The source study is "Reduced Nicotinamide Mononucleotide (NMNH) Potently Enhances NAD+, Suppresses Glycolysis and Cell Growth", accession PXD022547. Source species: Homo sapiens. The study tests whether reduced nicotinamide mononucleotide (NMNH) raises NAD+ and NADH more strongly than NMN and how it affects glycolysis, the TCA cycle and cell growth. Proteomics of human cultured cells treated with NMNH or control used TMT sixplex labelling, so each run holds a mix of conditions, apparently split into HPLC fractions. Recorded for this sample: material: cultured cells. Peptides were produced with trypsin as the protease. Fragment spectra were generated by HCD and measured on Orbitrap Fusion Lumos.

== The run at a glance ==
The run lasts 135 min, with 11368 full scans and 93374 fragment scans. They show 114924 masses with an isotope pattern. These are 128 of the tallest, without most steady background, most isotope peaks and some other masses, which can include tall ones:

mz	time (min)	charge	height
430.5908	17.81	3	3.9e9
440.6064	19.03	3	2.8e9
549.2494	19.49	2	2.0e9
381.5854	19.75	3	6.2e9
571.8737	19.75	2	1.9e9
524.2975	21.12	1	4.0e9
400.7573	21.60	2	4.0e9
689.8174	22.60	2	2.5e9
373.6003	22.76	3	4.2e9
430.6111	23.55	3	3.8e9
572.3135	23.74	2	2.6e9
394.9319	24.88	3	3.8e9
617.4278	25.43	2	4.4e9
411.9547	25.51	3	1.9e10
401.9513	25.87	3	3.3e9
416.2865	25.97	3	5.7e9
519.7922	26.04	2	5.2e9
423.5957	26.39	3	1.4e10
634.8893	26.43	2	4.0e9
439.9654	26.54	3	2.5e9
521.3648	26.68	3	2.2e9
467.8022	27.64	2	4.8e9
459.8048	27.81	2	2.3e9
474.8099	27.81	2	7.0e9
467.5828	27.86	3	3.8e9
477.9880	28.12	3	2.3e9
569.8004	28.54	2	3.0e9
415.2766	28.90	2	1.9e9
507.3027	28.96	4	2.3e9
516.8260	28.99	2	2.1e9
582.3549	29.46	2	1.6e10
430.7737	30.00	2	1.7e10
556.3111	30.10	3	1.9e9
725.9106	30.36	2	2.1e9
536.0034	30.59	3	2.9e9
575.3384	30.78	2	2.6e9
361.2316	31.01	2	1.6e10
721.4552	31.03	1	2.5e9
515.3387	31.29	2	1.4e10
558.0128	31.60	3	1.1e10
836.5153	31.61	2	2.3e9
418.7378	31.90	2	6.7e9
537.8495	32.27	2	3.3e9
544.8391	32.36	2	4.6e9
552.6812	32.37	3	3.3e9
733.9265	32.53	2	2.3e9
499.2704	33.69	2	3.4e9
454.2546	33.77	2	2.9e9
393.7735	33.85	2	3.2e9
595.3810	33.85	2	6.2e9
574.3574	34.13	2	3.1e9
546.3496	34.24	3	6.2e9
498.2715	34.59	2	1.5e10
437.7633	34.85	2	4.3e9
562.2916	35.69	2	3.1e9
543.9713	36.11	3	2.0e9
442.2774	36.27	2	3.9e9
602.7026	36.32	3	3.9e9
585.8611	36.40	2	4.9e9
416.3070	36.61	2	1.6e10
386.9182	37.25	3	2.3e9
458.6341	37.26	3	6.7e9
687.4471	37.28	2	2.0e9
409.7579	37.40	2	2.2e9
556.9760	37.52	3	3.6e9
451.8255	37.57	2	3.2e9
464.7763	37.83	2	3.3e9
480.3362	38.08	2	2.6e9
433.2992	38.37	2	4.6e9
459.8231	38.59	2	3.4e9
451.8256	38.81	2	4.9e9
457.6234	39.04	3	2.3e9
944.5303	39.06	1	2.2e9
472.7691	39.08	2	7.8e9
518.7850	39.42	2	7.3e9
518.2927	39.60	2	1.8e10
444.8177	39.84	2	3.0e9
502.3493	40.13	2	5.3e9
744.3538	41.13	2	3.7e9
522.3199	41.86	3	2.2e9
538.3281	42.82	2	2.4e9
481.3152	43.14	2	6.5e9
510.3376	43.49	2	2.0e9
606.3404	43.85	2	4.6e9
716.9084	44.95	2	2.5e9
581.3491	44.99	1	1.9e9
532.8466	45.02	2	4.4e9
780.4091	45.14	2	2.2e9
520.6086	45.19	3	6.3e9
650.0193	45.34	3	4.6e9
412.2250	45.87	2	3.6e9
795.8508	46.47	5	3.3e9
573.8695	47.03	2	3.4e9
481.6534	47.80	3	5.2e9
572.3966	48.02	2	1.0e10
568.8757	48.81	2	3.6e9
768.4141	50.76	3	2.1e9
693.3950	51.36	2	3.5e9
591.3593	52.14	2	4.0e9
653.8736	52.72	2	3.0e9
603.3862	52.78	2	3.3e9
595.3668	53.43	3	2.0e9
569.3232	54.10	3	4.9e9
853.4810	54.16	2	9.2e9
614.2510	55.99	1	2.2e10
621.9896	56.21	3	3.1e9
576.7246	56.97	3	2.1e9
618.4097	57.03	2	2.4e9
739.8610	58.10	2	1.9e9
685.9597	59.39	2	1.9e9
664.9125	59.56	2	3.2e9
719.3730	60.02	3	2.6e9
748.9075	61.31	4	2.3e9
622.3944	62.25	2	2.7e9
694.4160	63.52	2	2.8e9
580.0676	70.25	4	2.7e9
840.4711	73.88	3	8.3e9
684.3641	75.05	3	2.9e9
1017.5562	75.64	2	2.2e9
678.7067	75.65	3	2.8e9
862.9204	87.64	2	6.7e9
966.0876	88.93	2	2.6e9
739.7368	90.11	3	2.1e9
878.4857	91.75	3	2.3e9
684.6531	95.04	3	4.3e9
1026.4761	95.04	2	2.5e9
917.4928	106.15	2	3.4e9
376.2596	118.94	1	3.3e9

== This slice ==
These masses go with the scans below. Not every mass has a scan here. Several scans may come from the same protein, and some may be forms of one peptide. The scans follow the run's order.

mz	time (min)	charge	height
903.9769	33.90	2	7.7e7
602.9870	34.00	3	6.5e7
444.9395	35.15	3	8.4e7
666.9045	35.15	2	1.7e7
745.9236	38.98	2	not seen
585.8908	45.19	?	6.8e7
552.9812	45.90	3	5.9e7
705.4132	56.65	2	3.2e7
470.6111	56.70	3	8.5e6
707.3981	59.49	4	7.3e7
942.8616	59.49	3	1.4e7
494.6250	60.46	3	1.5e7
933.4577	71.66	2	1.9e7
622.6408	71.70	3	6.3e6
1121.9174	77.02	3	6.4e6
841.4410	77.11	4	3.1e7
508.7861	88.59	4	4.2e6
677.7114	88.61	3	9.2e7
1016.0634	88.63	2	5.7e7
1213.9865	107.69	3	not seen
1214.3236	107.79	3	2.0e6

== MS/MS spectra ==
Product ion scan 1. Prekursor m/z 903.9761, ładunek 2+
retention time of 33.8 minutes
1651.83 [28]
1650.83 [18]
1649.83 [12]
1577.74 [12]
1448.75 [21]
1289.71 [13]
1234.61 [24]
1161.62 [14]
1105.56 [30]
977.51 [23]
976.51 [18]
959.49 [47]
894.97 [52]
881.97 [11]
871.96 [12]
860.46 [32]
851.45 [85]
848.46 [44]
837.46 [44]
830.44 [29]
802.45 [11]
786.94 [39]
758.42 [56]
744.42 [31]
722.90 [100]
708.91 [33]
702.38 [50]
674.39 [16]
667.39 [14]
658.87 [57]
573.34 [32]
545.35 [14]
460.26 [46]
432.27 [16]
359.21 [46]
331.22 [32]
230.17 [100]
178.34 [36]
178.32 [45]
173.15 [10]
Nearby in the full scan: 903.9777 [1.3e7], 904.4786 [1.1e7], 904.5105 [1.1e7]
Assigned peaks:
* 230.17 = tag ion
* 331.22 = a1+
* 359.21 = b1+
* 432.27 = a2+
* 460.26 = b2+
* 545.35 = a3+
* 573.34 = b3+
* 658.87 = b7++
* 674.39 = a4+
* 702.38 = b4+
* 722.90 = b8++
* 758.42 = b9++
* 786.94 = b10++
* 802.45 = a5+
* 830.44 = b5+
* 848.46 = y6+
* 851.45 = b11++
* 894.97 = prec-H2O++
* 959.49 = b6+
* 977.51 = y7+
* 1105.56 = y8+
* 1234.61 = y9+
* 1448.75 = y11+
Peptide matches:
#1 (tmt)-ETIEQEK(tmt)QAGES, 99%
Protein: Thymosin beta-4 (TMSB4X, P62328)

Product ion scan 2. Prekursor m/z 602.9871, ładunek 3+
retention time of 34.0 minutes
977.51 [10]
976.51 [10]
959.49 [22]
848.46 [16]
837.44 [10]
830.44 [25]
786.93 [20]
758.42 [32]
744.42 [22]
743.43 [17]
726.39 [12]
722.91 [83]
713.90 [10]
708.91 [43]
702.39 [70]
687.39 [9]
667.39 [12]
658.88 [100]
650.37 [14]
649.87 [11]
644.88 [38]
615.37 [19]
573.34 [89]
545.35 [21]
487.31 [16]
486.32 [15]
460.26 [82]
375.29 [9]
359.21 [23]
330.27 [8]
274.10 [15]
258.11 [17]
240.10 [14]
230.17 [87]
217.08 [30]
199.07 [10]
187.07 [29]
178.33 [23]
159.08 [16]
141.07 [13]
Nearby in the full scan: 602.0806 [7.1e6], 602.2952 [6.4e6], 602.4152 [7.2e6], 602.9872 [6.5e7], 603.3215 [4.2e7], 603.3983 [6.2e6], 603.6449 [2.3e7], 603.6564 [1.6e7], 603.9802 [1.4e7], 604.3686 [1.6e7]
The same neutral mass as scan 1, at another charge and at about the same time. The peaks in common include that scan's b5+, b6+, b7++, b8++, b9++, b10++, y6+ and y7+.
Assigned peaks:
* 159.08 = int(GE-CO)
* 187.07 = int(GE)
* 217.08 = y2-H2O+
* 230.17 = tag ion
* 240.10 = int(EQ-H2O)
* 258.11 = int(EQ)
* 274.10 = y3-H2O+
* 359.21 = b1+
* 460.26 = b2+
* 486.32 = int(K(tmt)Q)
* 487.31 = int(EK(tmt))
* 545.35 = a3+
* 573.34 = b3+
* 615.37 = int(QEK(tmt))
* 649.87 = b7-H2O++
* 650.37 = b7-NH3++
* 658.88 = b7++
* 702.39 = b4+
* 713.90 = b8-H2O++
* 722.91 = b8++
* 743.43 = int(QEK(tmt)Q)
* 758.42 = b9++
* 786.93 = b10++
* 830.44 = b5+
* 848.46 = y6+
* 959.49 = b6+
* 977.51 = y7+
Peptide matches:
#1 (tmt)-ETIEQEK(tmt)QAGES, 99%
Protein: Thymosin beta-4 (TMSB4X, P62328)

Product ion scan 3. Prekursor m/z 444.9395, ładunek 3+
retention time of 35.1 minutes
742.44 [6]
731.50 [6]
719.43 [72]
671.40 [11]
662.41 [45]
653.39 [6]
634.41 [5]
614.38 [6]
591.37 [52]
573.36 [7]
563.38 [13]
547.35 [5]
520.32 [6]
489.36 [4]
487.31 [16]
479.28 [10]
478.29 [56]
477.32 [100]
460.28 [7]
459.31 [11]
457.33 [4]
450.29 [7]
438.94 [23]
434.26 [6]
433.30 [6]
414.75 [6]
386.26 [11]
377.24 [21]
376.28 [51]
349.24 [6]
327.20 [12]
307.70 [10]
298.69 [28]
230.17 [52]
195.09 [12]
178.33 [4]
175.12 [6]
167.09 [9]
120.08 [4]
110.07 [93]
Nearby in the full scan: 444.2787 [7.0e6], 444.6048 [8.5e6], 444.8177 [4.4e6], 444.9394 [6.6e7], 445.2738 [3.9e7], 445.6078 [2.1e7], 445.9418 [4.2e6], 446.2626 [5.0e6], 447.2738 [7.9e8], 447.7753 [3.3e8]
Assigned peaks:
* 110.07 = imm. H
* 120.08 = imm. F
* 167.09 = int(GH-CO)
* 195.09 = int(GH)
* 230.17 = tag ion
* 298.69 = y3-H2O++
* 307.70 = y3++
* 327.20 = y4-H2O++
* 349.24 = a1+
* 376.28 = y1+
* 377.24 = b1+
* 438.94 = prec-H2O+++
* 450.29 = a2+
* 459.31 = y2-H2O+
* 460.28 = b2-H2O+
* 477.32 = y2+
* 478.29 = b2+
* 563.38 = a3+
* 573.36 = b3-H2O+
* 591.37 = b3+
* 614.38 = y3+
* 634.41 = a4+
* 653.39 = y4-H2O+
* 662.41 = b4+
* 671.40 = y4+
* 719.43 = b5+
* 742.44 = y5+
Peptide matches:
#1 (tmt)-FTLAGHTK(tmt), 99%
Protein: WD repeat-containing protein 5 (WDR5, P61964)

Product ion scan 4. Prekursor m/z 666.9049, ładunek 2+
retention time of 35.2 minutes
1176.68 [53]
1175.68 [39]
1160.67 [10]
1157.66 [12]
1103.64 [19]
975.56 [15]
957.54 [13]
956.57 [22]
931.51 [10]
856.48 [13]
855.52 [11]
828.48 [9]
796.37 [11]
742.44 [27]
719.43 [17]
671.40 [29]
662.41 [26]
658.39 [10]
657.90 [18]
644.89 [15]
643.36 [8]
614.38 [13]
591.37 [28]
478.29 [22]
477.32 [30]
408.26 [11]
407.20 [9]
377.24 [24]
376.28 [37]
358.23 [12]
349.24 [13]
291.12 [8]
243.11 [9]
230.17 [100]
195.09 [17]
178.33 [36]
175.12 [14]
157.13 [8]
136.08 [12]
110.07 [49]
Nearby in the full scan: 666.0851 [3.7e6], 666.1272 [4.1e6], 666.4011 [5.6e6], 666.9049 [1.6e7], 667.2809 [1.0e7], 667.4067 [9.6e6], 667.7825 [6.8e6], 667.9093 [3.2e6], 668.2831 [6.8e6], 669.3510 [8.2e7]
Same neutral mass as scan 3, in a different charge state and at about the same time. Shared peaks include that scan's b3+, b4+, b5+, y1+, y2+, y3+, y4+ and y5+.
Assigned peaks:
* 110.07 = imm. H
* 195.09 = int(GH)
* 230.17 = tag ion
* 349.24 = a1+
* 376.28 = y1+
* 377.24 = b1+
* 477.32 = y2+
* 478.29 = b2+
* 591.37 = b3+
* 614.38 = y3+
* 657.90 = prec-H2O++
* 658.39 = prec-NH3++
* 662.41 = b4+
* 671.40 = y4+
* 719.43 = b5+
* 742.44 = y5+
* 855.52 = y6+
* 856.48 = b6+
* 956.57 = y7+
* 957.54 = b7+
Peptide matches:
#1 (tmt)-FTLAGHTK(tmt), 99%
Protein: WD repeat-containing protein 5 (WDR5, P61964)

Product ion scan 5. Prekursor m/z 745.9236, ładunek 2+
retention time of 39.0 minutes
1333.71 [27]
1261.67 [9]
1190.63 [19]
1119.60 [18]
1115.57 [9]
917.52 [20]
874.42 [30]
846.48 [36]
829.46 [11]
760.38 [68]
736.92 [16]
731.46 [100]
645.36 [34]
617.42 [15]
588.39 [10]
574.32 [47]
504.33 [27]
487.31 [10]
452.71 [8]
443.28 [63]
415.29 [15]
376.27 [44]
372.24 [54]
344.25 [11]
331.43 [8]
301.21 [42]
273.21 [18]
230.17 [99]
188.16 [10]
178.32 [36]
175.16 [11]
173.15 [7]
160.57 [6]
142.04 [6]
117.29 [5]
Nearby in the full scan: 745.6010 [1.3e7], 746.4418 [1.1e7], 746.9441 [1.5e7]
Assigned peaks:
* 230.17 = tag ion
* 273.21 = a1+
* 301.21 = b1+
* 344.25 = a2+
* 372.24 = b2+
* 376.27 = y1+
* 415.29 = a3+
* 443.28 = b3+
* 487.31 = y2-NH3+
* 504.33 = y2+
* 574.32 = b4+
* 617.42 = y3+
* 645.36 = b5+
* 731.46 = y4+
* 736.92 = prec-H2O++
* 760.38 = b6+
* 829.46 = y5-NH3+
* 846.48 = y5+
* 874.42 = b7+
* 917.52 = y6+
* 1115.57 = b9+
* 1119.60 = y8+
* 1190.63 = y9+
Peptide matches:
#1 (tmt)-AAAMAN(deam)NLQK(tmt), 99%
Protein: RNA-binding protein 39 (RBM39, Q14498)

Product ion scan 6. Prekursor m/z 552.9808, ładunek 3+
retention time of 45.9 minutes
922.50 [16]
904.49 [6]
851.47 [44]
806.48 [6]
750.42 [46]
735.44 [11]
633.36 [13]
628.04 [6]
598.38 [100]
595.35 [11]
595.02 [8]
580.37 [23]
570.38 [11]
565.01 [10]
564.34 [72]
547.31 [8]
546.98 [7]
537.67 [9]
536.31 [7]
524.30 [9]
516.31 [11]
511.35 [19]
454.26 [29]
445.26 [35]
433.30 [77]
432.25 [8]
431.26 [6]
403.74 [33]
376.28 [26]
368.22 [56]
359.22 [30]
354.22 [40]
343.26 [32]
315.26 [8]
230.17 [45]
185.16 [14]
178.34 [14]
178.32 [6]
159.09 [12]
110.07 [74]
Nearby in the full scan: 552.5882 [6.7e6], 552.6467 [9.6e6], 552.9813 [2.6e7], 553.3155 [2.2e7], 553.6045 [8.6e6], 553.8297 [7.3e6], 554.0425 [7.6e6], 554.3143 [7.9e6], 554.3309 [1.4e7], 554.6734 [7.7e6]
Assigned peaks:
* 110.07 = imm. H
* 159.09 = imm. W
* 230.17 = tag ion
* 315.26 = a1+
* 343.26 = b1+
* 359.22 = b5-H2O++
* 368.22 = b5++
* 376.28 = y1+
* 403.74 = b6++
* 433.30 = y2+
* 445.26 = b7-H2O++
* 454.26 = b7++
* 511.35 = b3+
* 546.98 = prec-H2O+++
* 547.31 = b8++
* 564.34 = y3+
* 570.38 = a4+
* 580.37 = b4-H2O+
* 598.38 = b4+
* 735.44 = b5+
* 750.42 = y4+
* 806.48 = b6+
* 851.47 = y5+
* 904.49 = y6-H2O+
* 922.50 = y6+
Peptide matches:
#1 (tmt)-LPASHATWMGK(tmt), 99%
Protein: Xaa-Pro dipeptidase (PEPD, P12955)

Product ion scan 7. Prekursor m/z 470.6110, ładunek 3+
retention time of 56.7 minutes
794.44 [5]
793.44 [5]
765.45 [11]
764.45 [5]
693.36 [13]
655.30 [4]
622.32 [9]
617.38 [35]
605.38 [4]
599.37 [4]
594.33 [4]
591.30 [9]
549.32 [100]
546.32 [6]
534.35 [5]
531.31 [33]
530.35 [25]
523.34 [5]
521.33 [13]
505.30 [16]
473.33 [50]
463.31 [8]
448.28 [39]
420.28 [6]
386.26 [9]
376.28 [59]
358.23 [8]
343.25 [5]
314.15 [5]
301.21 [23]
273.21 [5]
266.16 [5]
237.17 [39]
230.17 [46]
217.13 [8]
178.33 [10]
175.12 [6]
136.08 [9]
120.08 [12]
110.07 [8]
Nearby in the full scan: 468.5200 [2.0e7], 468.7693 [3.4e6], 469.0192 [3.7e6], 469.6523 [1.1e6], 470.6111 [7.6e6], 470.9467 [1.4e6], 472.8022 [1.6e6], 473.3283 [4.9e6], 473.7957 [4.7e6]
Assigned peaks:
* 120.08 = imm. F
* 230.17 = tag ion
* 237.17 = y2++
* 273.21 = a1+
* 301.21 = b1+
* 376.28 = y1+
* 420.28 = a2+
* 448.28 = b2+
* 473.33 = y2+
* 521.33 = a3+
* 530.35 = y3+
* 531.31 = b3-H2O+
* 549.32 = b3+
* 599.37 = y4-H2O+
* 617.38 = y4+
* 764.45 = y5+
* 765.45 = a5+
* 793.44 = b5+
Peptide matches:
#1 (tmt)-AFTPFSGPK(tmt), 99%
Protein: Xaa-Pro dipeptidase (PEPD, P12955)

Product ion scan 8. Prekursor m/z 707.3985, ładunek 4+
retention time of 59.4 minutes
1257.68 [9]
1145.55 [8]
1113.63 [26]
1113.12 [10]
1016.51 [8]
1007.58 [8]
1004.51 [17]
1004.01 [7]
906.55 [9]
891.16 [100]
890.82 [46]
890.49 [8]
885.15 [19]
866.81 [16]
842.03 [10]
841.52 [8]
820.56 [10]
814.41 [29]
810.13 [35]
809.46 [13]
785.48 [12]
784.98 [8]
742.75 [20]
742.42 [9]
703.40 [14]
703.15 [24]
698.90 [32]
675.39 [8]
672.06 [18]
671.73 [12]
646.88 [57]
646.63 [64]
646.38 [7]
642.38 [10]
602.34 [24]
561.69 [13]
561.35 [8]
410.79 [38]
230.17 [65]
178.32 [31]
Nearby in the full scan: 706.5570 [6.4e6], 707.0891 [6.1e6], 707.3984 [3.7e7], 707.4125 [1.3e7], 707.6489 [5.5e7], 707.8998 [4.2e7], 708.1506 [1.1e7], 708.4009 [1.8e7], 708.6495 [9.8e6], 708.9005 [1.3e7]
Assigned peaks:
* 230.17 = tag ion
* 410.79 = y3++
* 561.35 = y8+++
* 561.69 = y8+++ M+1
* 602.34 = b3+
* 646.38 = y14++++
* 671.73 = y11+++
* 672.06 = y11+++ M+1
* 703.15 = prec-NH3++++
* 703.40 = prec-NH3++++ M+1
* 742.42 = y13+++
* 742.75 = y13+++ M+1
* 784.98 = y7++
* 785.48 = y7++ M+1
* 814.41 = b5+
* 820.56 = y3+
* 841.52 = y8++
* 842.03 = y8++ M+1
* 1004.01 = b13++
* 1004.51 = b13++ M+1
* 1016.51 = b7+
* 1113.12 = y13++
* 1113.63 = y13++ M+1
* 1145.55 = b8+
Peptide matches:
#1 (ac)-SDK(tmt)PDMAEIEK(tmt)FDK(tmt)SK(tmt), 90%
Protein: Thymosin beta-4 (TMSB4X, P62328)

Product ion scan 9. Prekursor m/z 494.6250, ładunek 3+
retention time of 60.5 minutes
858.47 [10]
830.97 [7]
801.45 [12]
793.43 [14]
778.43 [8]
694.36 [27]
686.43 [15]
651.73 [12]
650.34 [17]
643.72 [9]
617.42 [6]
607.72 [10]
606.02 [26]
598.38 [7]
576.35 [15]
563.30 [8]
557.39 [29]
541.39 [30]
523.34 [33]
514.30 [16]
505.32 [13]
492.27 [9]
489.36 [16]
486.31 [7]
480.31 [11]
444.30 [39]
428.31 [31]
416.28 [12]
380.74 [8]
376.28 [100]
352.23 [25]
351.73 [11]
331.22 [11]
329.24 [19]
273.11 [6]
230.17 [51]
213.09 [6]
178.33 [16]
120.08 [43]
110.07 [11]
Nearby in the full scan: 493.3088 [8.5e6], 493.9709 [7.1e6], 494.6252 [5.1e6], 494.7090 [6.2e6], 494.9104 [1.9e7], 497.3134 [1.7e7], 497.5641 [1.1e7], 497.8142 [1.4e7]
Assigned peaks:
* 120.08 = imm. F
* 230.17 = tag ion
* 331.22 = b1+
* 376.28 = y1+
* 444.30 = b2+
* 523.34 = y2+
* 557.39 = b3+
* 686.43 = b4+
* 778.43 = y5-H2O+
* 801.45 = b5+
* 858.47 = b6+
Peptide matches:
#1 (tmt)-TLLEDGTFK(tmt), 99%
Protein: NmrA-like family domain-containing protein 1 (NMRAL1, Q9HBL8)

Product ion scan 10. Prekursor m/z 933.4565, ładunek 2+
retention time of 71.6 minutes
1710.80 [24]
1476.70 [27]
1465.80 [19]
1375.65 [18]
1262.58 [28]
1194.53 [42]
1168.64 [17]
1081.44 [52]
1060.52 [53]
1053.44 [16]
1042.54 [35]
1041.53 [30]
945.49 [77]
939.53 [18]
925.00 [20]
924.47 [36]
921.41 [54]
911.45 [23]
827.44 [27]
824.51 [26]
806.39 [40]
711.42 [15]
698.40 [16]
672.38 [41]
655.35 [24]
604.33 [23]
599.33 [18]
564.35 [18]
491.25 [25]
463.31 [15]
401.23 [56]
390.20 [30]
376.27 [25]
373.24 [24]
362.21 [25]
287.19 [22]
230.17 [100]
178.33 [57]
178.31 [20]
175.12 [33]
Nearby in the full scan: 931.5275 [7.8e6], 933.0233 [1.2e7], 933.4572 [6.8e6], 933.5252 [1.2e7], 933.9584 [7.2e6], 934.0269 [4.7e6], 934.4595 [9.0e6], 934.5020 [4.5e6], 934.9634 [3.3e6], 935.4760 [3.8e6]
Assigned peaks:
* 175.12 = y1+
* 230.17 = tag ion
* 362.21 = a1+
* 390.20 = b1+
* 491.25 = b2+
* 604.33 = b3+
* 655.35 = y5-NH3+
* 672.38 = y5+
* 806.39 = b5+
* 921.41 = b6+
* 945.49 = y7+
* 1053.44 = a7+
* 1060.52 = y8+
* 1081.44 = b7+
* 1194.53 = b8+
* 1262.58 = y10+
* 1375.65 = y11+
* 1476.70 = y12+
Peptide matches:
#1 (tmt)-C(cam)TLSDDC(cam)IPLTWR, 99%
Protein: CD320 antigen (CD320, Q9NPF0)
Likely co-fragmented peptide: (tmt)-GNPTVEVDLFTSK(tmt), 2+, precursor 933.02. Ions: y1+ 376.27, b2+ 401.23, y2+ 463.31, y3+ 564.35, b4+ 599.33, b5+ 698.40, y4+ 711.42, y5+ 824.51, b6+ 827.44, y6+ 939.53, b8+ 1041.53

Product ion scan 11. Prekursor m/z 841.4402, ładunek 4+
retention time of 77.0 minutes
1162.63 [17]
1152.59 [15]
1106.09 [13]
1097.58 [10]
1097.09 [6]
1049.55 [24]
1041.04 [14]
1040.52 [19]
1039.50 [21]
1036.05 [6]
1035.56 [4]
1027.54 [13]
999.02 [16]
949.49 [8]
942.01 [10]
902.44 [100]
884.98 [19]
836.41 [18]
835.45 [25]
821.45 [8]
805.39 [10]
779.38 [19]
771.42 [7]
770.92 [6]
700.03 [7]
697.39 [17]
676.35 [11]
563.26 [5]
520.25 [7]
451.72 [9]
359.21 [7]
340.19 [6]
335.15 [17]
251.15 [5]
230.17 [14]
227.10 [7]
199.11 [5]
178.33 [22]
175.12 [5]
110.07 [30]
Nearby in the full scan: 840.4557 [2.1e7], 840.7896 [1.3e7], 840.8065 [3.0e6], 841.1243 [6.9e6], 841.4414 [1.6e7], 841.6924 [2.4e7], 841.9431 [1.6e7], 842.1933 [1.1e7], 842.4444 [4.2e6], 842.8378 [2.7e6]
Assigned peaks:
* 110.07 = imm. H
* 175.12 = y1+
* 199.11 = int(PE-CO)
* 227.10 = int(PE)
* 230.17 = tag ion
* 251.15 = int(LH)
* 335.15 = y2+
* 340.19 = int(PEI)
* 359.21 = b1+
* 451.72 = y7++
* 520.25 = y8++
* 563.26 = y4+
* 676.35 = y5+
* 697.39 = b9++
* 770.92 = b10++
* 771.42 = b10++ M+1
* 779.38 = b5+
* 805.39 = y6+
* 835.45 = b11++
* 836.41 = b6+
* 884.98 = b12++
* 902.44 = y7+
* 942.01 = b13++
* 949.49 = b7+
* 999.02 = b14++
* 1039.50 = y8+
* 1041.04 = b15-NH3++
* 1049.55 = b15++
* 1097.09 = b16-H2O++
* 1097.58 = b16-NH3++
* 1106.09 = b16++
* 1152.59 = y9+
* 1162.63 = b17++
Peptide matches:
#1 (tmt)-EASFDGISK(tmt)FEVNNTILHPEIVEC(cam)R, 99%
Protein: Xaa-Pro dipeptidase (PEPD, P12955)

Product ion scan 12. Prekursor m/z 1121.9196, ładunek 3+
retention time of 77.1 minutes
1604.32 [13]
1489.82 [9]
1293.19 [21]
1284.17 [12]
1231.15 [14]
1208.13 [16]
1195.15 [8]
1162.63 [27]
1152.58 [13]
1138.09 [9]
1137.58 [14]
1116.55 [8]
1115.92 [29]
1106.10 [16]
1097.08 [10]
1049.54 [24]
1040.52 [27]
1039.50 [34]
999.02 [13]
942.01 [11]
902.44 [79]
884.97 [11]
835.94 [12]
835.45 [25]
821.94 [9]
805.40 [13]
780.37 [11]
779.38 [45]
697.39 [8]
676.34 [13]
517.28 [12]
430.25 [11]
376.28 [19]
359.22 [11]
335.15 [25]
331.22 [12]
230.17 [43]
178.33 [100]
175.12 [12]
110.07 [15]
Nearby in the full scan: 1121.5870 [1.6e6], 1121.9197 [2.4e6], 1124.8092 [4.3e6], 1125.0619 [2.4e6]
Assigned peaks:
* 110.07 = imm. H
* 175.12 = y1+
* 230.17 = tag ion
* 331.22 = a1+
* 335.15 = y2+
* 359.22 = b1+
* 430.25 = b2+
* 517.28 = b3+
* 676.34 = y5+
* 697.39 = b9++
* 779.38 = b5+
* 835.45 = b11++
* 884.97 = b12++
* 902.44 = y7+
* 942.01 = b13++
* 999.02 = b14++
* 1039.50 = y8+
* 1049.54 = b15++
* 1097.08 = b16-H2O++
* 1106.10 = b16++
* 1115.92 = prec-NH3+++
* 1152.58 = y9+
* 1162.63 = b17++
* 1231.15 = b18++
* 1284.17 = y20-NH3++
Peptide matches:
#1 (tmt)-EASFDGISK(tmt)FEVNNTILHPEIVEC(cam)R with an M+1 precursor, 99%
Protein: Xaa-Pro dipeptidase (PEPD, P12955)

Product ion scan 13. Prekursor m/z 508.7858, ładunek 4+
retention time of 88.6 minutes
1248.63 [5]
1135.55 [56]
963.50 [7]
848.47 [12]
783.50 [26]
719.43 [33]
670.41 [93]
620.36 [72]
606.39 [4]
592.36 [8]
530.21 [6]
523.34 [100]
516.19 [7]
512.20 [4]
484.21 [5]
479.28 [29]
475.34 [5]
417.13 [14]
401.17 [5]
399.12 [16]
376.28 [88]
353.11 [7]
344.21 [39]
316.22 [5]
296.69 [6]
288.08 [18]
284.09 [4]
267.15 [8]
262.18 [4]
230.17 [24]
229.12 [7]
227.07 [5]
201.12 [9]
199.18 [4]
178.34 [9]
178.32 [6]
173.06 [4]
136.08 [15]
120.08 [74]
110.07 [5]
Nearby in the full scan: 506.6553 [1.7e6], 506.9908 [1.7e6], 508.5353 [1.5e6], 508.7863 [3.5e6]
Assigned peaks:
* 120.08 = imm. F
* 136.08 = imm. Y
* 173.06 = int(DG)
* 201.12 = int(VE-CO)
* 229.12 = int(VE)
* 230.17 = tag ion
* 262.18 = y2++
* 288.08 = int(DGD)
* 316.22 = a1+
* 344.21 = b1+
* 376.28 = y1+
* 401.17 = int(VEDG)
* 417.13 = int(EDGD)
* 479.28 = a2+
* 523.34 = y2+
* 592.36 = a3+
* 620.36 = b3+
* 670.41 = y3+
* 719.43 = b4+
* 783.50 = y4+
* 848.47 = b5+
* 963.50 = b6+
* 1135.55 = b8+
* 1248.63 = b9+
Peptide matches:
#1 (tmt)-NYIVEDGDIIFFK(tmt) with an M+1 precursor, 99%
Protein: Obg-like ATPase 1 (OLA1, Q9NTK5)

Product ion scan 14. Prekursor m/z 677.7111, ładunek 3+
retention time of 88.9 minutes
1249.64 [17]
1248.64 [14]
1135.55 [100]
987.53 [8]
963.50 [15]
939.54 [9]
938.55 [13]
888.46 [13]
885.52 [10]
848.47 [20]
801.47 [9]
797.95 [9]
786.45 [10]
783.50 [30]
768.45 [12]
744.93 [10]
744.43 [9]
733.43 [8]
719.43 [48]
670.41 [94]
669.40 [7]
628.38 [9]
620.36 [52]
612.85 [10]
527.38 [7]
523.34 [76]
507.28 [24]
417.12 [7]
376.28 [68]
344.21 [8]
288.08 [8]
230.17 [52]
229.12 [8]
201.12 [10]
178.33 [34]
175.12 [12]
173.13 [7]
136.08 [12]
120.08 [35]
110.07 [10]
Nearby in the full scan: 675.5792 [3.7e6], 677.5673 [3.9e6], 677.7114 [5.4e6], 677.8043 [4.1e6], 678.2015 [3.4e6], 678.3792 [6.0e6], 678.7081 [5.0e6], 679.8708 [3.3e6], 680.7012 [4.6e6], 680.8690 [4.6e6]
Assigned peaks:
* 120.08 = imm. F
* 136.08 = imm. Y
* 201.12 = int(VE-CO)
* 229.12 = int(VE)
* 230.17 = tag ion
* 288.08 = int(DGD)
* 344.21 = b1+
* 376.28 = y1+
* 417.12 = int(EDGD)
* 507.28 = b2+
* 523.34 = y2+
* 620.36 = b3+
* 670.41 = y3+
* 719.43 = b4+
* 783.50 = y4+
* 848.47 = b5+
* 963.50 = b6+
* 1135.55 = b8+
* 1248.64 = b9+
* 1249.64 = b9+ M+1
Peptide matches:
#1 (tmt)-NYIVEDGDIIFFK(tmt), 99%
Protein: Obg-like ATPase 1 (OLA1, Q9NTK5)

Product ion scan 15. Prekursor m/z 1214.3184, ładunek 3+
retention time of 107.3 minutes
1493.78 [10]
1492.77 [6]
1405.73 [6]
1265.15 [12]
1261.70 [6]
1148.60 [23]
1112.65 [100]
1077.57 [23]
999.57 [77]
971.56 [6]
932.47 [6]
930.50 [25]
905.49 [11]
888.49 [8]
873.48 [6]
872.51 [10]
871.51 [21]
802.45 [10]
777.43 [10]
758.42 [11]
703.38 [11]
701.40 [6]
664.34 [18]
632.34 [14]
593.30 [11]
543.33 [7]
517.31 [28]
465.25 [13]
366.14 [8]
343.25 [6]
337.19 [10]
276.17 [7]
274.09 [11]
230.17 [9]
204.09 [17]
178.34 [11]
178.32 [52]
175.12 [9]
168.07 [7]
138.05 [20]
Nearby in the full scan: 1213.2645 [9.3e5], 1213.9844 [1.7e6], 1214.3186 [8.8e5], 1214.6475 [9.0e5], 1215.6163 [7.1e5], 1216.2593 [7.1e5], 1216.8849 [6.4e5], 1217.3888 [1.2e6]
Assigned peaks:
* 175.12 = y1+
* 230.17 = tag ion
* 276.17 = y2+
* 337.19 = int(PPAA)
* 343.25 = b1+
* 465.25 = int(PPAAQ)
* 517.31 = y4+
* 543.33 = b3+
* 593.30 = int(PPAAQQ)
* 632.34 = y5+
* 701.40 = b5+
* 703.38 = y6+
* 758.42 = b6+
* 802.45 = y7+
* 871.51 = b7+
* 873.48 = y8+
* 930.50 = y9+
* 999.57 = b8+
* 1077.57 = y10+
* 1112.65 = b9+
* 1148.60 = y11+
* 1261.70 = y12+
* 1405.73 = y14+
* 1492.77 = y15+
* 1493.78 = y15+ M+1
Peptide matches:
#1 (tmt)-LAEGTGLQIPPAAQQALQMSGSLAFGAVADLQTR with an M+1 precursor, 99%
Protein: a variant or close relative of RNA-binding protein 39 (RBM39, Q14498)

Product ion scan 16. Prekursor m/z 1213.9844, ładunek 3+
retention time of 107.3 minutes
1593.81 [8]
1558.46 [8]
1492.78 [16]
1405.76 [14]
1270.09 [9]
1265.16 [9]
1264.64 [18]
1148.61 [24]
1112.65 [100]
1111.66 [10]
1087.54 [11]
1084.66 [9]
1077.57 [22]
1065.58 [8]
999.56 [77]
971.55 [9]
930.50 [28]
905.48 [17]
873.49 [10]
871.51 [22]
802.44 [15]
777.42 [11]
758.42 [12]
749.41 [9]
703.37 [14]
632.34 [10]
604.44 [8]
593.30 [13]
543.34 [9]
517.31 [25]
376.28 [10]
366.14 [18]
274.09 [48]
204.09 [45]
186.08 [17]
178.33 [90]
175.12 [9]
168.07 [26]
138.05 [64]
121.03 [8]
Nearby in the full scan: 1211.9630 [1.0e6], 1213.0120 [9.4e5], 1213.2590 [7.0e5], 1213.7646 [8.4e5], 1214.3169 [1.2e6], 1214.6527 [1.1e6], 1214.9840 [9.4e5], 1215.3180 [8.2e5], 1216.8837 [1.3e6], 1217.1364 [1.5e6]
Assigned peaks:
* 175.12 = y1+
* 517.31 = y4+
* 543.34 = b3+
* 593.30 = int(PPAAQQ)
* 632.34 = y5+
* 703.37 = y6+
* 758.42 = b6+
* 802.44 = y7+
* 871.51 = b7+
* 873.49 = y8+
* 930.50 = y9+
* 999.56 = b8+
* 1077.57 = y10+
* 1084.66 = a9+
* 1087.54 = y21-H2O++
* 1112.65 = b9+
* 1148.61 = y11+
* 1264.64 = y25++
* 1405.76 = y14+
* 1492.78 = y15+
Peptide matches:
#1 (tmt)-LAEGTGLQIPPAAQQALQMSGSLAFGAVADLQTR, 90%
Protein: a variant or close relative of RNA-binding protein 39 (RBM39, Q14498)

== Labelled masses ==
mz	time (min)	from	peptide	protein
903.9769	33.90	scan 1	(tmt)-ETIEQEK(tmt)QAGES	TMSB4X
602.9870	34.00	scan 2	(tmt)-ETIEQEK(tmt)QAGES	TMSB4X
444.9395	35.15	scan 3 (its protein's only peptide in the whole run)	(tmt)-FTLAGHTK(tmt)	WDR5 (rests on one peptide)
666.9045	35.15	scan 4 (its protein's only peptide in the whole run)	(tmt)-FTLAGHTK(tmt)	WDR5 (rests on one peptide)
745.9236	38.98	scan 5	(tmt)-AAAMAN(deam)NLQK(tmt)	RBM39
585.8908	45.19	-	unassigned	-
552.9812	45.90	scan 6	(tmt)-LPASHATWMGK(tmt)	PEPD
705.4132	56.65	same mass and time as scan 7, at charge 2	(tmt)-AFTPFSGPK(tmt)	PEPD
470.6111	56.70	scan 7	(tmt)-AFTPFSGPK(tmt)	PEPD
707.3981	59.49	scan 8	(ac)-SDK(tmt)PDMAEIEK(tmt)FDK(tmt)SK(tmt)	TMSB4X
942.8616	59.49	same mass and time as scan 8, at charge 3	(ac)-SDK(tmt)PDMAEIEK(tmt)FDK(tmt)SK(tmt)	TMSB4X
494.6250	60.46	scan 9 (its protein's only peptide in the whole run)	(tmt)-TLLEDGTFK(tmt)	NMRAL1 (rests on one peptide)
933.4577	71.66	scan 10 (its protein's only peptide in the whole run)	(tmt)-C(cam)TLSDDC(cam)IPLTWR	CD320 (rests on one peptide)
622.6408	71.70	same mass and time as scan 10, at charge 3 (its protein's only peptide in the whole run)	(tmt)-C(cam)TLSDDC(cam)IPLTWR	CD320 (rests on one peptide)
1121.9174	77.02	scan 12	(tmt)-EASFDGISK(tmt)FEVNNTILHPEIVEC(cam)R with an M+1 precursor	PEPD
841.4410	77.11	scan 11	(tmt)-EASFDGISK(tmt)FEVNNTILHPEIVEC(cam)R	PEPD
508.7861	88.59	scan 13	(tmt)-NYIVEDGDIIFFK(tmt) with an M+1 precursor	OLA1
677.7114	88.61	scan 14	(tmt)-NYIVEDGDIIFFK(tmt)	OLA1
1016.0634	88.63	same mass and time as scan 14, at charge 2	(tmt)-NYIVEDGDIIFFK(tmt)	OLA1
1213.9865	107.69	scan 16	(tmt)-LAEGTGLQIPPAAQQALQMSGSLAFGAVADLQTR	a variant or close relative of RBM39
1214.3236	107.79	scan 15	(tmt)-LAEGTGLQIPPAAQQALQMSGSLAFGAVADLQTR with an M+1 precursor	a variant or close relative of RBM39

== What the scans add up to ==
- Scans 1, 2 and 8: 2 peptides of Thymosin beta-4 (TMSB4X, P62328). These scans cover residues 2-17 and 33-44 of its 44 residues.
- Scans 5, 15 and 16: 2 peptides of RNA-binding protein 39 (RBM39, Q14498) or of its close relatives.
- Scans 6, 7, 11 and 12: 3 peptides of Xaa-Pro dipeptidase (PEPD, P12955). These scans cover residues 100-110, 160-184 and 485-493 of its 493 residues.